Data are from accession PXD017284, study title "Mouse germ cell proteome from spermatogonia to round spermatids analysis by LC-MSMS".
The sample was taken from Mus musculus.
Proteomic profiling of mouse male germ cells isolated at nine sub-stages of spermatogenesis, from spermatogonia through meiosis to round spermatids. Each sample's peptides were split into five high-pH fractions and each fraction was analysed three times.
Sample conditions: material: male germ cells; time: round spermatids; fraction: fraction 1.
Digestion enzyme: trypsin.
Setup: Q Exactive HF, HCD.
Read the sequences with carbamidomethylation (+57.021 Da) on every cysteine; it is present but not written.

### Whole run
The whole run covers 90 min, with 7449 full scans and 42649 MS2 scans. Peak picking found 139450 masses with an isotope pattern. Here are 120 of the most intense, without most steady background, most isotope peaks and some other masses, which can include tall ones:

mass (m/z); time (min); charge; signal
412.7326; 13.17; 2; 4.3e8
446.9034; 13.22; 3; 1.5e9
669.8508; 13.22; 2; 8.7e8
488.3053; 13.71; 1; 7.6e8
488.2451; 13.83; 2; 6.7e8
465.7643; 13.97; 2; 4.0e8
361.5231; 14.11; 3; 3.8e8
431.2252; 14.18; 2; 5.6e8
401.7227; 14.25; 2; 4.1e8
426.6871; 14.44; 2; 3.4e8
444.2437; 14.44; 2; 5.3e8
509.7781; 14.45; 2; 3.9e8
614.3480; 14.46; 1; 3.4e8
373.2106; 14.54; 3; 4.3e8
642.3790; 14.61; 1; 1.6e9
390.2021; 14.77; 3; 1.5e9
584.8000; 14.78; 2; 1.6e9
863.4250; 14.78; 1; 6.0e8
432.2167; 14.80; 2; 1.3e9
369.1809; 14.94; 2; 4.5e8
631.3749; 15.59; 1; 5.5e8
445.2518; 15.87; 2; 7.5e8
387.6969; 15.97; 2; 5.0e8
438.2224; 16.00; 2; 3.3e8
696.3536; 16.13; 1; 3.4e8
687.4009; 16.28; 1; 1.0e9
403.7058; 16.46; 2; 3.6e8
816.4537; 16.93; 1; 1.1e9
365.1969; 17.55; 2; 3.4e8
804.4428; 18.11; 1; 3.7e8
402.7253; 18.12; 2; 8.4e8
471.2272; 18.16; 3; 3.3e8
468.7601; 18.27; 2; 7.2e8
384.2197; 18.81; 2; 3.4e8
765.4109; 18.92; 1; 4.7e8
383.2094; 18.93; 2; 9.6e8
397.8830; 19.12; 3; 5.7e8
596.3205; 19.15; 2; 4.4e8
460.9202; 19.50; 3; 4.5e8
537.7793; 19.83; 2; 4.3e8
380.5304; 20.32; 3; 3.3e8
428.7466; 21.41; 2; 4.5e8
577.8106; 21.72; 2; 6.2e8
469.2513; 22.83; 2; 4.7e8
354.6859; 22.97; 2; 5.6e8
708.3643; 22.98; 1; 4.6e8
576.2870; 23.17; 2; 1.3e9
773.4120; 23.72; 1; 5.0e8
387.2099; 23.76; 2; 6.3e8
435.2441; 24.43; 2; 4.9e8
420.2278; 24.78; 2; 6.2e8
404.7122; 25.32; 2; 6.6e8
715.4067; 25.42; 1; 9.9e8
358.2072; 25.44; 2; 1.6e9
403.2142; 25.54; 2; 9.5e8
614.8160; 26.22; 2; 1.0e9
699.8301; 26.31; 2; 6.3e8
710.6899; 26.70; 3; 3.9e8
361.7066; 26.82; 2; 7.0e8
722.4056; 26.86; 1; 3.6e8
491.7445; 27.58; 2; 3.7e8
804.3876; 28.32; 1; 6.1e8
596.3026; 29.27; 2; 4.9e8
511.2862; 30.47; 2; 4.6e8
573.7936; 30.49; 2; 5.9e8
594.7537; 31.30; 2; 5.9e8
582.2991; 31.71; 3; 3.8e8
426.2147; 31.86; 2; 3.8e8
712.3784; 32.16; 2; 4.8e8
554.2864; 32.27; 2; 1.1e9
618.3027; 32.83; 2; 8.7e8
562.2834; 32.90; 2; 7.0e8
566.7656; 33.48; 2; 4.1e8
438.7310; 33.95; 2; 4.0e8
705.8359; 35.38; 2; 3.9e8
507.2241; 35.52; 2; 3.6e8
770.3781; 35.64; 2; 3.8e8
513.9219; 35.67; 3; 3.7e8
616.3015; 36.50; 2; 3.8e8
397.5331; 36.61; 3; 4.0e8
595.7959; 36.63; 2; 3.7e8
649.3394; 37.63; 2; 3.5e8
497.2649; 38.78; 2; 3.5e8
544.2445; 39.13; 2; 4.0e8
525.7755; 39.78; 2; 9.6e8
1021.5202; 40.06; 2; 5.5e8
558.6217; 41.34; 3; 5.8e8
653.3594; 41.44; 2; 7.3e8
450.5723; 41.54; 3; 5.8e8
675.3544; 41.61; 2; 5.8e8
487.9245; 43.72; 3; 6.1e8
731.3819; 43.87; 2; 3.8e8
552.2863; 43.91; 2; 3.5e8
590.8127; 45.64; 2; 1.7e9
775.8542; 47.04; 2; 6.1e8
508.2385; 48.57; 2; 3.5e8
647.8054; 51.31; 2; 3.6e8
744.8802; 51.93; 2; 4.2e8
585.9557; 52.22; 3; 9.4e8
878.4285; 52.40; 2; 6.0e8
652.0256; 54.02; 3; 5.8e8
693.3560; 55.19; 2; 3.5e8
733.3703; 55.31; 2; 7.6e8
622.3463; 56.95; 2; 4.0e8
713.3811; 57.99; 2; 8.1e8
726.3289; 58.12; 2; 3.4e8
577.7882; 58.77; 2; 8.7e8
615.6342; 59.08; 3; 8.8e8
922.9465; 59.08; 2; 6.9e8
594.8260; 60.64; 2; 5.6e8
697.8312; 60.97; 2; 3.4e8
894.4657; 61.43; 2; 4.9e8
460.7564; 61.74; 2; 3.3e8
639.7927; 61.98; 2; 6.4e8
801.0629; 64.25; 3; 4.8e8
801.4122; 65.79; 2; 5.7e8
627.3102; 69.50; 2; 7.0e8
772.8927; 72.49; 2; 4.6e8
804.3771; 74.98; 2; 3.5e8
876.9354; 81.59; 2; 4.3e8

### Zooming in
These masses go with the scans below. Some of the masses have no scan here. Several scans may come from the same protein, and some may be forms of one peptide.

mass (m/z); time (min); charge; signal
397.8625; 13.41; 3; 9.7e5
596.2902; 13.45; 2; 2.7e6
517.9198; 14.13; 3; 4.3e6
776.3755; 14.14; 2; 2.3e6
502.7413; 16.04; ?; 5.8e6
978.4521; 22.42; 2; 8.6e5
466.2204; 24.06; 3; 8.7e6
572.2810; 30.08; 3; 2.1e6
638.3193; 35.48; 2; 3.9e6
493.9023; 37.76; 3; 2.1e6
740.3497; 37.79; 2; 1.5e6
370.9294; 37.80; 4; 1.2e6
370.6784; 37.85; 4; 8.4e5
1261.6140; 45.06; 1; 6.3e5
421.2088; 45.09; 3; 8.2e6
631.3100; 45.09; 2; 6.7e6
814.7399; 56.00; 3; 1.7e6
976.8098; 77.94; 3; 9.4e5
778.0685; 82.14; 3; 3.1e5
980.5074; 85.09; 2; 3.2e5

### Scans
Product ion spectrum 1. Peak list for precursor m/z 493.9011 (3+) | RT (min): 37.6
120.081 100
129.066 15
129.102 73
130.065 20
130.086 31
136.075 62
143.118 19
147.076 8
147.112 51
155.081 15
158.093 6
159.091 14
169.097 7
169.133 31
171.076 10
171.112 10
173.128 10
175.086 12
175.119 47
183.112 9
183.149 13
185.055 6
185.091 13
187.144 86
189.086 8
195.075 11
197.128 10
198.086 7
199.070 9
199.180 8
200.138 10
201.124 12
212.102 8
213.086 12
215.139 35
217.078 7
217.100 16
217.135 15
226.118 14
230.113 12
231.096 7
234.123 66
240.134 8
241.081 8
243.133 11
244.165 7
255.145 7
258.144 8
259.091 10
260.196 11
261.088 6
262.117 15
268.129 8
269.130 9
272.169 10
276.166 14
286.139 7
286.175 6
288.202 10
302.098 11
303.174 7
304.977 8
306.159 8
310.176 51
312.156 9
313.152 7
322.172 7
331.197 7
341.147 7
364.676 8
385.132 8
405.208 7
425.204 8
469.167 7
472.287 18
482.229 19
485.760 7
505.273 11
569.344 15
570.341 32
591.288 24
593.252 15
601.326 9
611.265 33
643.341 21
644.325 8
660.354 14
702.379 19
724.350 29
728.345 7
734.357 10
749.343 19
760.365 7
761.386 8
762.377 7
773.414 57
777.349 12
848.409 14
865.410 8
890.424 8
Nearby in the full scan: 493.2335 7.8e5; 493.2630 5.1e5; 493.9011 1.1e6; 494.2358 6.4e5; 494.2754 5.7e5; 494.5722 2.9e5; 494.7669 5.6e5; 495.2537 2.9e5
Interpretation: DDHTIVAHWETR - 90%
From: URB2 ribosome biogenesis 2 homolog (S. cerevisiae) (Urb2, E9Q7L1)
Annotated peaks: 175.119: y1 +R; 276.166: y2 +T; 405.208: y3 +E; 591.288: y4 +W; 728.345: y5 +H; 364.676: y5^2; 469.167: b4; 158.093: y1-NH3; 159.091: imm W

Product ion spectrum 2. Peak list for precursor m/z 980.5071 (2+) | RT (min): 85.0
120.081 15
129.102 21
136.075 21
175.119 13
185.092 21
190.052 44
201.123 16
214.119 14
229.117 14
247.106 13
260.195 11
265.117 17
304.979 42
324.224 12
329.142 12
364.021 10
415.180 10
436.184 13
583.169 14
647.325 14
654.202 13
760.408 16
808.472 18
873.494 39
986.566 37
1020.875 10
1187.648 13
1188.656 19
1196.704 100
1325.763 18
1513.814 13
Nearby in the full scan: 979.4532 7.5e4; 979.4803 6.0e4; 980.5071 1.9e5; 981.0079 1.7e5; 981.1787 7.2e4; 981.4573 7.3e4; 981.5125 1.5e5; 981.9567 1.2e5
Interpretation: EYGPSTEPLLLLEEIEK - 90%
From: NEDD4-binding protein 1 (N4bp1, Q6A037)
Annotated peaks: 647.325: y5; 760.408: y6 +L; 873.494: y7 +L; 986.566: y8 +L; 1196.704: y10 +PL; 1325.763: y11 +E; 1513.814: y13 +ST; 129.102: y1-H2O; 265.117: a2; 185.092: internal PS; 415.180: internal PSTE; 136.075: imm Y

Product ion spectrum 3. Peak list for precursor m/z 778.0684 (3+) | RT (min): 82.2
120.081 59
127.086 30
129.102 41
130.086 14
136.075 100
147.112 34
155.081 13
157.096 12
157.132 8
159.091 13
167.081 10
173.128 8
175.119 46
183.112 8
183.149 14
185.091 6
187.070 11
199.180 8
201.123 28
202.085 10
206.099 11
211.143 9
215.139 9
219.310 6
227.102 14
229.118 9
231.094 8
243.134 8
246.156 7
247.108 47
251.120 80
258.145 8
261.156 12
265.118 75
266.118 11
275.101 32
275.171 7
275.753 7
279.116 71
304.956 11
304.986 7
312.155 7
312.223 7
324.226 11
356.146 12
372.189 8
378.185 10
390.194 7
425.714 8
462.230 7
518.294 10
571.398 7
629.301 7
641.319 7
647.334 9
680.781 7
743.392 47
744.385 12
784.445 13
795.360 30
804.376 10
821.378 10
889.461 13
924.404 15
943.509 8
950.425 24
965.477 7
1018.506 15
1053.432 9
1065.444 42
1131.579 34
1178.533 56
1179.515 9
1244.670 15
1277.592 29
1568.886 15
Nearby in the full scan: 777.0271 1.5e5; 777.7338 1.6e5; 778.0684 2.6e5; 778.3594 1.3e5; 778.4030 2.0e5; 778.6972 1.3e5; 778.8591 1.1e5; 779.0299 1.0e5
Interpretation: EYGPSTEPLLLLEEIEKENK picked at isotope +1 - 99%
From: NEDD4-binding protein 1 (N4bp1, Q6A037)
Annotated peaks: 147.112: y1 +K; 261.156: y2 +N; 390.194: y3 +E; 518.294: y4 +K; 647.334: y5 +E; 889.461: y7 +EI; 1018.506: y8 +E; 1131.579: y9 +L; 1244.670: y10 +L; 784.445: y13^2 +PLL; 129.102: y1-H2O; 130.086: y1-NH3; 372.189: y3-H2O; 743.392: y6-NH3; 275.101: b2-H2O; 265.118: a2; 324.226: internal PLL; 136.075: imm Y

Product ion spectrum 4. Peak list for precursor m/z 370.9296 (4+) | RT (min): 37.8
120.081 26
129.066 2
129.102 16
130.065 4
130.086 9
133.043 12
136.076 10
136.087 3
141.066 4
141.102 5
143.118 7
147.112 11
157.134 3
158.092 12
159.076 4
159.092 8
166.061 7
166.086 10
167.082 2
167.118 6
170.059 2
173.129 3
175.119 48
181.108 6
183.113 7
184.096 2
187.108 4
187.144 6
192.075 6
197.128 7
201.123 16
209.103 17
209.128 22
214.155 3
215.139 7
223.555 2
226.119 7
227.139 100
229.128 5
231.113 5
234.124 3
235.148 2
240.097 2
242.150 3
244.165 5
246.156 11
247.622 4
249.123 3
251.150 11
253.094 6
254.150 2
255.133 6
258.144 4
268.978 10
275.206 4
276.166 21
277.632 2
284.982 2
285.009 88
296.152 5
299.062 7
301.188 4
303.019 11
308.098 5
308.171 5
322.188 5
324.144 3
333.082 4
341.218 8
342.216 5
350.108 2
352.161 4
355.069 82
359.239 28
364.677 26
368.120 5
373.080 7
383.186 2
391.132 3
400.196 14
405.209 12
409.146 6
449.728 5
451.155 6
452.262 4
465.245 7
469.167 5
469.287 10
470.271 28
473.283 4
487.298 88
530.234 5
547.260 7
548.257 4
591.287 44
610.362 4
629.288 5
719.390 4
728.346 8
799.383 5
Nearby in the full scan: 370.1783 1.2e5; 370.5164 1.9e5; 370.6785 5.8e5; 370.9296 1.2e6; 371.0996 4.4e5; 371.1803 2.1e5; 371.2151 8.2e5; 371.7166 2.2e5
Interpretation: DDHTIVAHWETR picked at isotope +1 - 99%
From: URB2 ribosome biogenesis 2 homolog (S. cerevisiae) (Urb2, E9Q7L1)
Annotated peaks: 175.119: y1 +R; 276.166: y2 +T; 405.209: y3 +E; 591.287: y4 +W; 728.346: y5 +H; 364.677: y5^2; 799.383: y6 +A; 400.196: y6^2; 449.728: y7^2 +V; 368.120: b3 +DDH; 469.167: b4 +T; 158.092: y1-NH3; 350.108: b3-H2O; 451.155: b4-H2O; 159.092: imm W

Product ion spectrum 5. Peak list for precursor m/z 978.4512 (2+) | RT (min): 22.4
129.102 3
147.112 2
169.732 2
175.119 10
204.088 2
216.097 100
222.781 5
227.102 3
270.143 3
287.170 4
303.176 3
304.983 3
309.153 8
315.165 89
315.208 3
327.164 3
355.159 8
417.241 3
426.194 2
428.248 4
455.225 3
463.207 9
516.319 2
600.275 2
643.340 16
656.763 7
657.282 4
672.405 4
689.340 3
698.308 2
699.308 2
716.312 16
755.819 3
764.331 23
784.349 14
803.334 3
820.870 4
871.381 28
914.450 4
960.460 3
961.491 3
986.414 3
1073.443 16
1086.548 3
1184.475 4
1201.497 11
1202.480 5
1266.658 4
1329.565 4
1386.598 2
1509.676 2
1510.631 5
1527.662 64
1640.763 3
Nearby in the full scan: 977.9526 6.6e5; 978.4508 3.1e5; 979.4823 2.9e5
Interpretation: TNVLPTQQSDSPSHCQR picked at isotope +1 - 99%
From: DNA-directed RNA polymerase II subunit GRINL1A (Polr2m, Q6P6I6)
Annotated peaks: 175.119: y1 +R; 303.176: y2 +Q; 463.207: y3 +C; 600.275: y4 +H; 784.349: y6 +PS; 871.381: y7 +S; 986.414: y8 +D; 1073.443: y9 +S; 1201.497: y10 +Q; 1329.565: y11 +Q; 1527.662: y13 +PT; 764.331: y13^2; 1640.763: y14 +L; 820.870: y14^2; 216.097: b2 +TN; 315.165: b3 +V; 428.248: b4 +L; 1184.475: y10-NH3; 656.763: y11-NH3^2; 1510.631: y13-NH3; 755.819: y13-NH3^2; 287.170: a3; 309.153: internal PTQ-H2O; 327.164: internal PTQ; 455.225: internal PTQQ; 657.282: internal PTQQSD

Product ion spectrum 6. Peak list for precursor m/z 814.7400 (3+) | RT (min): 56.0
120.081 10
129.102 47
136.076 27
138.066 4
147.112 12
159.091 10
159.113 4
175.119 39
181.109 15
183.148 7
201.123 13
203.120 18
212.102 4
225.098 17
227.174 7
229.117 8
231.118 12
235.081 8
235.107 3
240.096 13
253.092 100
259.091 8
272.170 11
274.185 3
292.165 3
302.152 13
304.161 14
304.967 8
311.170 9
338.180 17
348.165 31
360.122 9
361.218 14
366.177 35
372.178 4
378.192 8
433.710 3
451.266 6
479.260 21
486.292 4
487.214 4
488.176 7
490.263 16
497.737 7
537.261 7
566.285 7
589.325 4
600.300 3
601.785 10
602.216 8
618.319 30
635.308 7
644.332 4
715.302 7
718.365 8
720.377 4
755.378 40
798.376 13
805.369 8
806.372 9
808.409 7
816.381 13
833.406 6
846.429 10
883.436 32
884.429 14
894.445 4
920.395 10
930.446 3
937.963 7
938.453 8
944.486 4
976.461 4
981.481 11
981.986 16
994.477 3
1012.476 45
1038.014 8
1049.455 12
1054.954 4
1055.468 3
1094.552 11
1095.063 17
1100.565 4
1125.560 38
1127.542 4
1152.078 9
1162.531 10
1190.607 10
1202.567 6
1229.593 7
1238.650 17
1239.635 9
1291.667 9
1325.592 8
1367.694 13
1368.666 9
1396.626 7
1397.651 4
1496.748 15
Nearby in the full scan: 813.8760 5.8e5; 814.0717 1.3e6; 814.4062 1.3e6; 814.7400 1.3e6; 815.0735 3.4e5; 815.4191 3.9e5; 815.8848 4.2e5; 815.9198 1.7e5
Interpretation: HDLLSSYKEELLEQHQESVR picked at isotope +2 - 99%
From: URB2 ribosome biogenesis 2 homolog (S. cerevisiae) (Urb2, E9Q7L1)
Annotated peaks: 175.119: y1 +R; 274.185: y2 +V; 361.218: y3 +S; 490.263: y4 +E; 618.319: y5 +Q; 755.378: y6 +H; 378.192: y6^2; 883.436: y7 +Q; 1012.476: y8 +E; 1125.560: y9 +L; 1238.650: y10 +L; 1367.694: y11 +E; 1496.748: y12 +E; 894.445: y14^2 +YK; 937.963: y15^2 +S; 981.481: y16^2 +S; 1038.014: y17^2 +L; 1094.552: y18^2 +L; 1152.078: y19^2 +D; 253.092: b2 +HD; 366.177: b3 +L; 479.260: b4 +L; 566.285: b5 +S; 816.381: b7 +SY; 944.486: b8 +K; 537.261: b9^2 +E; 1202.567: b10 +E; 601.785: b10^2; 600.300: y5-H2O; 433.710: y7-NH3^2; 994.477: y8-H2O; 497.737: y8-H2O^2; 235.081: b2-H2O; 348.165: b3-H2O; 635.308: b6-H2O; 798.376: b7-H2O; 225.098: a2; 338.180: a3; 451.266: a4; 201.123: internal LS; 227.174: internal LL; 229.117: internal DL; 259.091: internal EE; 292.165: internal YK; 372.178: internal EEL; 136.076: imm Y; 981.986: y16^2+i; 1095.063: y18^2+i

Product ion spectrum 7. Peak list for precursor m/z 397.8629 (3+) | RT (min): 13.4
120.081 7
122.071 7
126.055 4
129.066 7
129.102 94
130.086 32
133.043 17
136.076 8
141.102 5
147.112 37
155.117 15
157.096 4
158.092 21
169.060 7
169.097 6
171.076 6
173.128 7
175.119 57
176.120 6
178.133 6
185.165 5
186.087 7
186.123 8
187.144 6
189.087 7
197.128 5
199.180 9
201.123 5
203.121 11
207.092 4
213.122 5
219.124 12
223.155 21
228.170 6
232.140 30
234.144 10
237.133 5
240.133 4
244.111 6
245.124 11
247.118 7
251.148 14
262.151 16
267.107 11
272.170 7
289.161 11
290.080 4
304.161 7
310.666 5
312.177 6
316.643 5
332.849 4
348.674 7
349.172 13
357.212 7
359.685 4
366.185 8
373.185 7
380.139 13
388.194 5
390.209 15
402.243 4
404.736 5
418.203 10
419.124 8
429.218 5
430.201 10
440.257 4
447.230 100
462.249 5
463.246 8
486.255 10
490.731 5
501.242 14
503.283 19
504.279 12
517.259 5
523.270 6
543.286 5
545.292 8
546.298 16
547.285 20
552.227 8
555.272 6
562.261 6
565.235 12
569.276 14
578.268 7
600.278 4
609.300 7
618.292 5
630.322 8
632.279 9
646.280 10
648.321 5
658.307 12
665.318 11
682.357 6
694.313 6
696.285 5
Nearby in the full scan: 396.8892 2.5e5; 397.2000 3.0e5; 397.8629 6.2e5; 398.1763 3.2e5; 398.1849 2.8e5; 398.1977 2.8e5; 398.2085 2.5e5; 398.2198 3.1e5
Interpretation: KVEECVGQSR - 99%
From: URB2 ribosome biogenesis 2 homolog (S. cerevisiae) (Urb2, E9Q7L1)
Annotated peaks: 175.119: y1 +R; 262.151: y2 +S; 390.209: y3 +Q; 447.230: y4 +G; 546.298: y5 +V; 228.170: b2 +KV; 357.212: b3 +E; 486.255: b4 +E; 646.280: b5 +C; 373.185: b6^2 +V; 158.092: y1-NH3; 245.124: y2-NH3; 429.218: y4-H2O; 430.201: y4-NH3; 618.292: a5; 419.124: internal EEC; 133.043: imm C(cam); 176.120: y1+i

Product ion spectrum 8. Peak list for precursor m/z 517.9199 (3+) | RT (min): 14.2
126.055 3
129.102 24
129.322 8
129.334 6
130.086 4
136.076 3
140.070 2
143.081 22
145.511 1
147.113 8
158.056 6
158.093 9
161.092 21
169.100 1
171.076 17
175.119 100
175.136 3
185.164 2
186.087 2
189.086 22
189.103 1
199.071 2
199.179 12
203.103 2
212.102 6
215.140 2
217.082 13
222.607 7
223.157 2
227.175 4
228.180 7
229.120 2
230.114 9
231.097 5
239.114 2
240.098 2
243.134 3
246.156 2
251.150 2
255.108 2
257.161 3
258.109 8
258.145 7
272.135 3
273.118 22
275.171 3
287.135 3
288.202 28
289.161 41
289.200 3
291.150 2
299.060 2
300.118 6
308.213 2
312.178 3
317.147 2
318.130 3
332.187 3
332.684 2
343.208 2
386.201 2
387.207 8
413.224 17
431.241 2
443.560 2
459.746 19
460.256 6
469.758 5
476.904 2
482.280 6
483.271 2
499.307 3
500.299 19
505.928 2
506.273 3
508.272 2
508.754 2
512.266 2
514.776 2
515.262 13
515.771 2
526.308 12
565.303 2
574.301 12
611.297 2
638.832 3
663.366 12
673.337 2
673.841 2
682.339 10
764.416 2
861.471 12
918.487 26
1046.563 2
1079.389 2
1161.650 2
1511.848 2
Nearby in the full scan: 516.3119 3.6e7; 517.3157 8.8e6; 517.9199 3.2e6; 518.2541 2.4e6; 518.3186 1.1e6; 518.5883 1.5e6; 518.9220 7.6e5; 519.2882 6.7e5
Interpretation: STSETQGPTHLTHR - 99%
From: DNA-directed RNA polymerase II subunit GRINL1A (Polr2m, Q6P6I6)
Annotated peaks: 175.119: y1 +R; 312.178: y2 +H; 413.224: y3 +T; 526.308: y4 +L; 663.366: y5 +H; 332.187: y5^2; 764.416: y6 +T; 861.471: y7 +P; 431.241: y7^2; 918.487: y8 +G; 459.746: y8^2; 574.301: y10^2 +TQ; 682.339: y12^2 +SE; 189.086: b2 +ST; 158.093: y1-NH3; 514.776: y9-H2O^2; 515.262: y9-NH3^2; 565.303: y10-H2O^2; 673.337: y12-H2O^2; 171.076: b2-H2O; 258.109: b3-H2O; 161.092: a2; 186.087: internal QG; 199.071: internal SE-H2O; 203.103: internal ET-CO; 212.102: internal TQ-H2O; 215.140: internal LT; 217.082: internal SE; 223.157: internal HL-CO; 230.114: internal TQ; 231.097: internal ET; 239.114: internal TH; 251.150: internal HL; 287.135: internal TQG; 300.118: internal TSE-H2O; 318.130: internal TSE; 673.841: y12-H2O^2+i

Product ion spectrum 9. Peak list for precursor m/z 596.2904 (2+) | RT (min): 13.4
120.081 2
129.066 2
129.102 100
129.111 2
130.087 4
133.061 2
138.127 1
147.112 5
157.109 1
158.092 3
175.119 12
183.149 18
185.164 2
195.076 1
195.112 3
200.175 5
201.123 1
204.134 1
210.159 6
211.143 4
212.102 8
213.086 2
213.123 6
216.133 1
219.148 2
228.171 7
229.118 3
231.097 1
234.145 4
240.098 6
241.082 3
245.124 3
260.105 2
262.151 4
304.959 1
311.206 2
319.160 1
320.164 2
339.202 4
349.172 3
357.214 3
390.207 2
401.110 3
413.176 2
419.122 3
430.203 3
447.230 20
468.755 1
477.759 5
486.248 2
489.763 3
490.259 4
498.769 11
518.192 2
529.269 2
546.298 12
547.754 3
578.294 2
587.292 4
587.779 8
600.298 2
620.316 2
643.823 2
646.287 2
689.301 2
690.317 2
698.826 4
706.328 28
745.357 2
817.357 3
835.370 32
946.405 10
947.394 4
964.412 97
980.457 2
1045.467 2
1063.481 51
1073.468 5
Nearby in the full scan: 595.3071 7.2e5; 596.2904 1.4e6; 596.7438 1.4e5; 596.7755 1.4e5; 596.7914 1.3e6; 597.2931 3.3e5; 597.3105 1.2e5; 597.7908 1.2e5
Same neutral mass as scan 7, at another charge and at about the same time. The peaks in common include scan 7's b2, b3, b5, y1, y2, y3, y4 and y5.
Interpretation: KVEECVGQSR - 99%
From: URB2 ribosome biogenesis 2 homolog (S. cerevisiae) (Urb2, E9Q7L1)
Annotated peaks: 175.119: y1 +R; 262.151: y2 +S; 390.207: y3 +Q; 447.230: y4 +G; 546.298: y5 +V; 706.328: y6 +C; 835.370: y7 +E; 964.412: y8 +E; 1063.481: y9 +V; 228.171: b2 +KV; 357.214: b3 +E; 646.287: b5 +EC; 745.357: b6 +V; 157.109: y1-H2O; 158.092: y1-NH3; 245.124: y2-NH3; 430.203: y4-NH3; 529.269: y5-NH3; 689.301: y6-NH3; 817.357: y7-H2O; 946.405: y8-H2O; 947.394: y8-NH3; 1045.467: y9-H2O; 210.159: b2-H2O; 211.143: b2-NH3; 339.202: b3-H2O; 200.175: a2; 587.292: prec-H2O^2; 587.779: prec-NH3^2; 201.123: internal VE-CO; 229.118: internal VE; 260.105: internal CV; 401.110: internal EEC-H2O; 419.122: internal EEC; 518.192: internal VEEC

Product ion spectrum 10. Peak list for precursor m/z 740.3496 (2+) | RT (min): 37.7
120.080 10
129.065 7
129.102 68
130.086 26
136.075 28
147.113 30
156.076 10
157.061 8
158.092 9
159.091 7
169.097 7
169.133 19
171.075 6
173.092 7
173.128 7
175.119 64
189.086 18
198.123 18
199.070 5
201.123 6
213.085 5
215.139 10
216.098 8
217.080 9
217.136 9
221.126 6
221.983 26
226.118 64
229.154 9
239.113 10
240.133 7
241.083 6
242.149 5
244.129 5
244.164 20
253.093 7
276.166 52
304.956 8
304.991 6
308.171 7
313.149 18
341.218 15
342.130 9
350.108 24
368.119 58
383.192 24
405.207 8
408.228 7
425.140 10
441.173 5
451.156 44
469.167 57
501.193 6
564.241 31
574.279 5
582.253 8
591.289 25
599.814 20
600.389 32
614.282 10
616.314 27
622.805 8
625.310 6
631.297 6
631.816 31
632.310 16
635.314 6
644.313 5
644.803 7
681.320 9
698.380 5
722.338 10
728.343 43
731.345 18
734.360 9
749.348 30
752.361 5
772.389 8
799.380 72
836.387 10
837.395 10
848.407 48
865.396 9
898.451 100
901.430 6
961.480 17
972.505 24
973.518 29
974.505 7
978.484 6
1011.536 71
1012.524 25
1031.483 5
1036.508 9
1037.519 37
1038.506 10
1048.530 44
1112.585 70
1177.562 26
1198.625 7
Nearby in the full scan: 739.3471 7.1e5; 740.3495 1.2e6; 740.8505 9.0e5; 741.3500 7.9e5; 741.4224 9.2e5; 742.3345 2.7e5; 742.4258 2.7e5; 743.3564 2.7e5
The same neutral mass as scan 1, in a different charge state and at about the same time. Recurring here: that scan's b4, y1, y2, y3, y4 and y5.
Interpretation: DDHTIVAHWETR - 99%
From: URB2 ribosome biogenesis 2 homolog (S. cerevisiae) (Urb2, E9Q7L1)
Annotated peaks: 175.119: y1 +R; 276.166: y2 +T; 405.207: y3 +E; 591.289: y4 +W; 728.343: y5 +H; 799.380: y6 +A; 898.451: y7 +V; 1011.536: y8 +I; 1112.585: y9 +T; 368.119: b3 +DDH; 469.167: b4 +T; 582.253: b5 +I; 681.320: b6 +V; 752.361: b7 +A; 158.092: y1-NH3; 616.314: y10-H2O^2; 350.108: b3-H2O; 451.156: b4-H2O; 564.241: b5-H2O; 441.173: a4; 731.345: prec-H2O^2; 215.139: internal TI; 239.113: internal HT; 253.093: internal DH; 308.171: internal VAH; 159.091: imm W

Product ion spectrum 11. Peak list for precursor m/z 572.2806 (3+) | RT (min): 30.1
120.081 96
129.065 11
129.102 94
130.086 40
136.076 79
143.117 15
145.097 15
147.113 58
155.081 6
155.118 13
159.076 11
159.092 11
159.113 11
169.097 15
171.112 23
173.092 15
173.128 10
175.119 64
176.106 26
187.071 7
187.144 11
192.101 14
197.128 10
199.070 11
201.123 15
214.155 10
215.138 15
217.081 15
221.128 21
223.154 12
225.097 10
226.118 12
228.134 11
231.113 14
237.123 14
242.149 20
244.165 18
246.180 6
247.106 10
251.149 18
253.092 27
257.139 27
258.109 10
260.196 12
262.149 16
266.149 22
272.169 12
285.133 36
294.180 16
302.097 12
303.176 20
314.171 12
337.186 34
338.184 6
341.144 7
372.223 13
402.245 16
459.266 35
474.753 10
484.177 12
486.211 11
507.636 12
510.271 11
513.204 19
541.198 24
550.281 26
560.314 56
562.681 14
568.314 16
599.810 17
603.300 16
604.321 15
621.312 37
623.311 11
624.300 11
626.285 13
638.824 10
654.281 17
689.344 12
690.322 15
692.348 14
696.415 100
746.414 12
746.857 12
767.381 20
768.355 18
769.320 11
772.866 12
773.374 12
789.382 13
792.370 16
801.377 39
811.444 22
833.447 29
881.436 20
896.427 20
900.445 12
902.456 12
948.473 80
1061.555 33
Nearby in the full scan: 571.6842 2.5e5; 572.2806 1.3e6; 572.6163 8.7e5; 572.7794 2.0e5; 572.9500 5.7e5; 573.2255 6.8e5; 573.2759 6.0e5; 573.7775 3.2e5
Interpretation: LGGSSDHIDSSVTGVQR - 99%
From: NEDD4-binding protein 1 (N4bp1, Q6A037)
Annotated peaks: 175.119: y1 +R; 303.176: y2 +Q; 402.245: y3 +V; 459.266: y4 +G; 560.314: y5 +T; 746.414: y7 +SV; 833.447: y8 +S; 948.473: y9 +D; 1061.555: y10 +I; 599.810: y11^2 +H; 772.866: y15^2; 801.377: y16^2 +G; 171.112: b2 +LG; 228.134: b3 +G; 654.281: b7; 792.370: y16-H2O^2; 143.117: a2; 626.285: a7; 773.374: y15^2+i
Probably co-isolated: HFPPAAATDTAADAHDPARPGAK (4+), giving 147.113: y1; 285.133: b2; 372.223: y4; 621.312: b6; 692.348: b7; 696.415: y7; 811.444: y8

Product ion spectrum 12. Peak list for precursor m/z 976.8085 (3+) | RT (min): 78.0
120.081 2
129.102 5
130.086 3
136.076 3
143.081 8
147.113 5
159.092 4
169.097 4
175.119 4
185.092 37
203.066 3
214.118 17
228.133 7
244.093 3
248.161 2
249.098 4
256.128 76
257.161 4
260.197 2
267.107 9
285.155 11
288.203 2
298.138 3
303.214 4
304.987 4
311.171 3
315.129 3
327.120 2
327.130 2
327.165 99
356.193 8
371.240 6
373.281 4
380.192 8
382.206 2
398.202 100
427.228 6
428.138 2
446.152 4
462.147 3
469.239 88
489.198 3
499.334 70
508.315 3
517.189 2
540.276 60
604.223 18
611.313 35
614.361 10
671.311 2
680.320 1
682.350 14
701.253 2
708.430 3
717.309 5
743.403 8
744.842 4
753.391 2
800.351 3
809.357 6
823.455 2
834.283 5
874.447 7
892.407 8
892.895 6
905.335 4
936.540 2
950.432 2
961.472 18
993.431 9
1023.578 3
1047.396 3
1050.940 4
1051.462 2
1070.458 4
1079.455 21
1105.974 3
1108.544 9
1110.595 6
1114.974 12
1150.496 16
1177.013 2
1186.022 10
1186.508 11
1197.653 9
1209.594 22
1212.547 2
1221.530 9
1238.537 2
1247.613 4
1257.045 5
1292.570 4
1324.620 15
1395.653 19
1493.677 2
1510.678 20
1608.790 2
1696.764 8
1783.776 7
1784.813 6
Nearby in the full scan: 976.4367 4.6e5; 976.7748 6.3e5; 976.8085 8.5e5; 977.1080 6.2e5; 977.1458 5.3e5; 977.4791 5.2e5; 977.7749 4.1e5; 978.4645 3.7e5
Interpretation: EHLPQHSVSSQEEEISSSIDSLFITK picked at isotope +1 - 90%
From: DNA-directed RNA polymerase II subunit GRINL1A (Polr2m, Q6P6I6)
Annotated peaks: 147.113: y1 +K; 248.161: y2 +T; 508.315: y4 +FI; 708.430: y6 +SL; 823.455: y7 +D; 936.540: y8 +I; 1023.578: y9 +S; 1110.595: y10 +S; 1197.653: y11 +S; 267.107: b2 +EH; 380.192: b3 +L; 680.320: b12^2; 744.842: b13^2 +E; 809.357: b14^2 +E; 129.102: y1-H2O; 130.086: y1-NH3; 249.098: b2-H2O; 671.311: b12-H2O^2; 800.351: b14-H2O^2; 120.081: imm F

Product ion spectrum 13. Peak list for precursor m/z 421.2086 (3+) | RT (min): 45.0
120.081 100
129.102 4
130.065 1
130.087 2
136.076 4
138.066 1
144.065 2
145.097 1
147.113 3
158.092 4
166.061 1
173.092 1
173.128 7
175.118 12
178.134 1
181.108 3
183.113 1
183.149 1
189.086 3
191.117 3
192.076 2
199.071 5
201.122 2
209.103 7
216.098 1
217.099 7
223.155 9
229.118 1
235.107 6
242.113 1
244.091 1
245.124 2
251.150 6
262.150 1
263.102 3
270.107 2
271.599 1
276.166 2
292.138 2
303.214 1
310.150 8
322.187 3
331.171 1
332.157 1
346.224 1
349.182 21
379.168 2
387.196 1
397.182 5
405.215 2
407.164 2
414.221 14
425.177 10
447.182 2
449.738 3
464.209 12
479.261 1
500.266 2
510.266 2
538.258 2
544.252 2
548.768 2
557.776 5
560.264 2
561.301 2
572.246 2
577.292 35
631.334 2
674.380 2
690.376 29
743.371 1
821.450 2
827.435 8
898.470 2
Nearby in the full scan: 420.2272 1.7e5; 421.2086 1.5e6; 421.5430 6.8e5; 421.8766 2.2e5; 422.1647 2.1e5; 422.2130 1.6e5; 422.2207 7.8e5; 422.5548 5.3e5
Interpretation: FDTAHILDSSR - 99%
From: URB2 ribosome biogenesis 2 homolog (S. cerevisiae) (Urb2, E9Q7L1)
Annotated peaks: 175.118: y1 +R; 262.150: y2 +S; 349.182: y3 +S; 464.209: y4 +D; 577.292: y5 +L; 690.376: y6 +I; 827.435: y7 +H; 414.221: y7^2; 898.470: y8 +A; 449.738: y8^2; 500.266: y9^2 +T; 557.776: y10^2 +D; 263.102: b2 +FD; 572.246: b5 +TAH; 544.252: b10^2; 158.092: y1-NH3; 245.124: y2-NH3; 331.171: y3-H2O; 332.157: y3-NH3; 447.182: y4-NH3; 560.264: y5-NH3; 405.215: y7-H2O^2; 548.768: y10-H2O^2; 235.107: a2; 145.097: internal TA-CO; 173.092: internal TA; 181.108: internal AH-CO; 201.122: internal LD-CO; 209.103: internal AH; 223.155: internal HI-CO; 229.118: internal LD; 251.150: internal HI; 292.138: internal TAH-H2O; 310.150: internal TAH; 322.187: internal AHI; 425.177: internal DTAH; 479.261: internal HILD; 120.081: imm F

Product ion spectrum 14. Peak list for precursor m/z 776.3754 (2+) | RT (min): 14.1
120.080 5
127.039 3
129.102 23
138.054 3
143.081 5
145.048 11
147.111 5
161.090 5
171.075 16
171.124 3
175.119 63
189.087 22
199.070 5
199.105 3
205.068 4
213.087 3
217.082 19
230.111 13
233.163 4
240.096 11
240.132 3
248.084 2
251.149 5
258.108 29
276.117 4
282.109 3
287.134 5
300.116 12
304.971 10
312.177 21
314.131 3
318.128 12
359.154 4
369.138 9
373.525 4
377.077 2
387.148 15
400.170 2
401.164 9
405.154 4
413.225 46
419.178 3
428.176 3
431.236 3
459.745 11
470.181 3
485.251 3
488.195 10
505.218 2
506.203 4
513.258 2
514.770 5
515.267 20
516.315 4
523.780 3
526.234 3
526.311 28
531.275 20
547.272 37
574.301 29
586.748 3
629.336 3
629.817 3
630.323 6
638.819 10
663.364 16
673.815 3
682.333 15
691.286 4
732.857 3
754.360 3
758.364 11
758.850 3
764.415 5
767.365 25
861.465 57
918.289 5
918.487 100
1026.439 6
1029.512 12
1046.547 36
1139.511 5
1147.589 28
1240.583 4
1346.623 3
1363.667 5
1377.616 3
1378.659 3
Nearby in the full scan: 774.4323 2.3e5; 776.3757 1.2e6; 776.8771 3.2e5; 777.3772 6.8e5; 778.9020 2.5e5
Same neutral mass as scan 8, at another charge and at about the same time. The peaks in common include scan 8's y5, y6, y7, y7^2, y8, y8^2, y10^2 and y12^2.
Interpretation: STSETQGPTHLTHR - 99%
From: DNA-directed RNA polymerase II subunit GRINL1A (Polr2m, Q6P6I6)
Annotated peaks: 175.119: y1 +R; 312.177: y2 +H; 413.225: y3 +T; 526.311: y4 +L; 663.364: y5 +H; 764.415: y6 +T; 861.465: y7 +P; 431.236: y7^2; 918.487: y8 +G; 459.745: y8^2; 1046.547: y9 +Q; 523.780: y9^2; 1147.589: y10 +T; 574.301: y10^2; 638.819: y11^2 +E; 1363.667: y12 +S; 682.333: y12^2; 732.857: y13^2 +T; 189.087: b2 +ST; 276.117: b3 +S; 405.154: b4 +E; 506.203: b5 +T; 691.286: b7 +QG; 1026.439: b10 +PTH; 1139.511: b11 +L; 1240.583: b12 +T; 1377.616: b13 +H; 1029.512: y9-NH3; 514.770: y9-H2O^2; 515.267: y9-NH3^2; 629.817: y11-H2O^2; 1346.623: y12-NH3; 673.815: y12-NH3^2; 171.075: b2-H2O; 258.108: b3-H2O; 387.148: b4-H2O; 488.195: b5-H2O; 505.218: b10-NH3^2; 161.090: a2; 767.365: prec-H2O^2; 199.070: internal SE-H2O; 199.105: internal PT; 217.082: internal SE; 230.111: internal TQ; 251.149: internal HL; 287.134: internal TQG; 300.116: internal TSE-H2O; 318.128: internal TSE; 359.154: internal ETQ; 419.178: internal TSET

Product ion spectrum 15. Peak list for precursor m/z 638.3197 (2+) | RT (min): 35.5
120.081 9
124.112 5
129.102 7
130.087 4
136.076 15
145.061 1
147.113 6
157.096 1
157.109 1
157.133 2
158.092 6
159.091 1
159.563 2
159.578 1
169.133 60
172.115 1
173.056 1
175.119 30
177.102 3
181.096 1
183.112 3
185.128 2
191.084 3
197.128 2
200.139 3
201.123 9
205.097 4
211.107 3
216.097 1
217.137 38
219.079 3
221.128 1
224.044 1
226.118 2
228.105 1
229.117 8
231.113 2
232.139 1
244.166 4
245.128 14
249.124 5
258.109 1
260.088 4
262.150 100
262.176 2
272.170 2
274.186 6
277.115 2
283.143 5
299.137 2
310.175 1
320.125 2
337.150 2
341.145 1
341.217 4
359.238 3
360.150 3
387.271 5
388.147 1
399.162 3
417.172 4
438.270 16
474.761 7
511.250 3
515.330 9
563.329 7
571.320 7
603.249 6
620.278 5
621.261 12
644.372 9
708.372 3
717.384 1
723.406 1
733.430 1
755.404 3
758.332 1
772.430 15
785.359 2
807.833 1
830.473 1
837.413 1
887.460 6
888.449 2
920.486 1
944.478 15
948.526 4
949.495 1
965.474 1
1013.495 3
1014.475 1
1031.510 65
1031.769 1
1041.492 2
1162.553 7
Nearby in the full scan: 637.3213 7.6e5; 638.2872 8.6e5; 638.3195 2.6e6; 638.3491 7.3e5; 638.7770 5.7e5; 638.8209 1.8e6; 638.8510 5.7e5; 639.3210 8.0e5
Interpretation: LMSGDQEQLVR - 99%
From: Cation channel sperm-associated protein 2 (Catsper2, A2ARP9)
Annotated peaks: 175.119: y1 +R; 274.186: y2 +V; 387.271: y3 +L; 515.330: y4 +Q; 644.372: y5 +E; 772.430: y6 +Q; 887.460: y7 +D; 944.478: y8 +G; 1031.510: y9 +S; 1162.553: y10 +M; 245.128: b2 +LM; 157.109: y1-H2O; 158.092: y1-NH3; 755.404: y6-NH3; 1013.495: y9-H2O; 1014.475: y9-NH3; 217.137: a2; 260.088: internal SGD; 341.217: internal QLV; 388.147: internal SGDQ

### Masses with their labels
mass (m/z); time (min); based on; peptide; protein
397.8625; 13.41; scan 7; KVEECVGQSR; Urb2
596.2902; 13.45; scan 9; KVEECVGQSR; Urb2
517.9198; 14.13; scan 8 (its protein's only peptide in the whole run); STSETQGPTHLTHR; Polr2m (rests on one peptide)
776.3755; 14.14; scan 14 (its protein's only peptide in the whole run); STSETQGPTHLTHR; Polr2m (rests on one peptide)
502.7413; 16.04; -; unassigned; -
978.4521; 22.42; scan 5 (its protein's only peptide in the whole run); TNVLPTQQSDSPSHCQR picked at isotope +1; Polr2m (rests on one peptide)
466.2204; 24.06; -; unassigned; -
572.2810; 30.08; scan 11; LGGSSDHIDSSVTGVQR; N4bp1
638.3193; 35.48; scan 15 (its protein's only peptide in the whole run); LMSGDQEQLVR; Catsper2 (rests on one peptide)
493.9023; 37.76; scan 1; DDHTIVAHWETR; Urb2
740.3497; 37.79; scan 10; DDHTIVAHWETR; Urb2
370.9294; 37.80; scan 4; DDHTIVAHWETR picked at isotope +1; Urb2
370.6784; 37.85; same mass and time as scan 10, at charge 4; DDHTIVAHWETR; Urb2
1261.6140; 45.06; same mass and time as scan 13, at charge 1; FDTAHILDSSR; Urb2
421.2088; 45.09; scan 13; FDTAHILDSSR; Urb2
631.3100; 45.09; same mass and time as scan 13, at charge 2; FDTAHILDSSR; Urb2
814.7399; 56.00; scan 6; HDLLSSYKEELLEQHQESVR picked at isotope +2; Urb2
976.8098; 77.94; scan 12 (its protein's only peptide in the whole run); EHLPQHSVSSQEEEISSSIDSLFITK picked at isotope +1; Polr2m (rests on one peptide)
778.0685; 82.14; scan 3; EYGPSTEPLLLLEEIEKENK picked at isotope +1; N4bp1
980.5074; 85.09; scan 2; EYGPSTEPLLLLEEIEK; N4bp1

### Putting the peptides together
- Scans 1, 4, 6, 7, 9, 10 and 13: 4 peptides of URB2 ribosome biogenesis 2 homolog (S. cerevisiae) (Urb2, E9Q7L1). These scans cover residues 248-267, 658-667, 702-712 and 845-856 of its 1524 residues.
- Scans 2, 3 and 11: 3 peptides of NEDD4-binding protein 1 (N4bp1, Q6A037). These scans cover residues 369-388 and 577-593 of its 893 residues.
- Scans 5, 8, 12 and 14: 3 peptides of DNA-directed RNA polymerase II subunit GRINL1A (Polr2m, Q6P6I6). These scans cover residues 125-138, 169-194 and 249-265 of its 366 residues.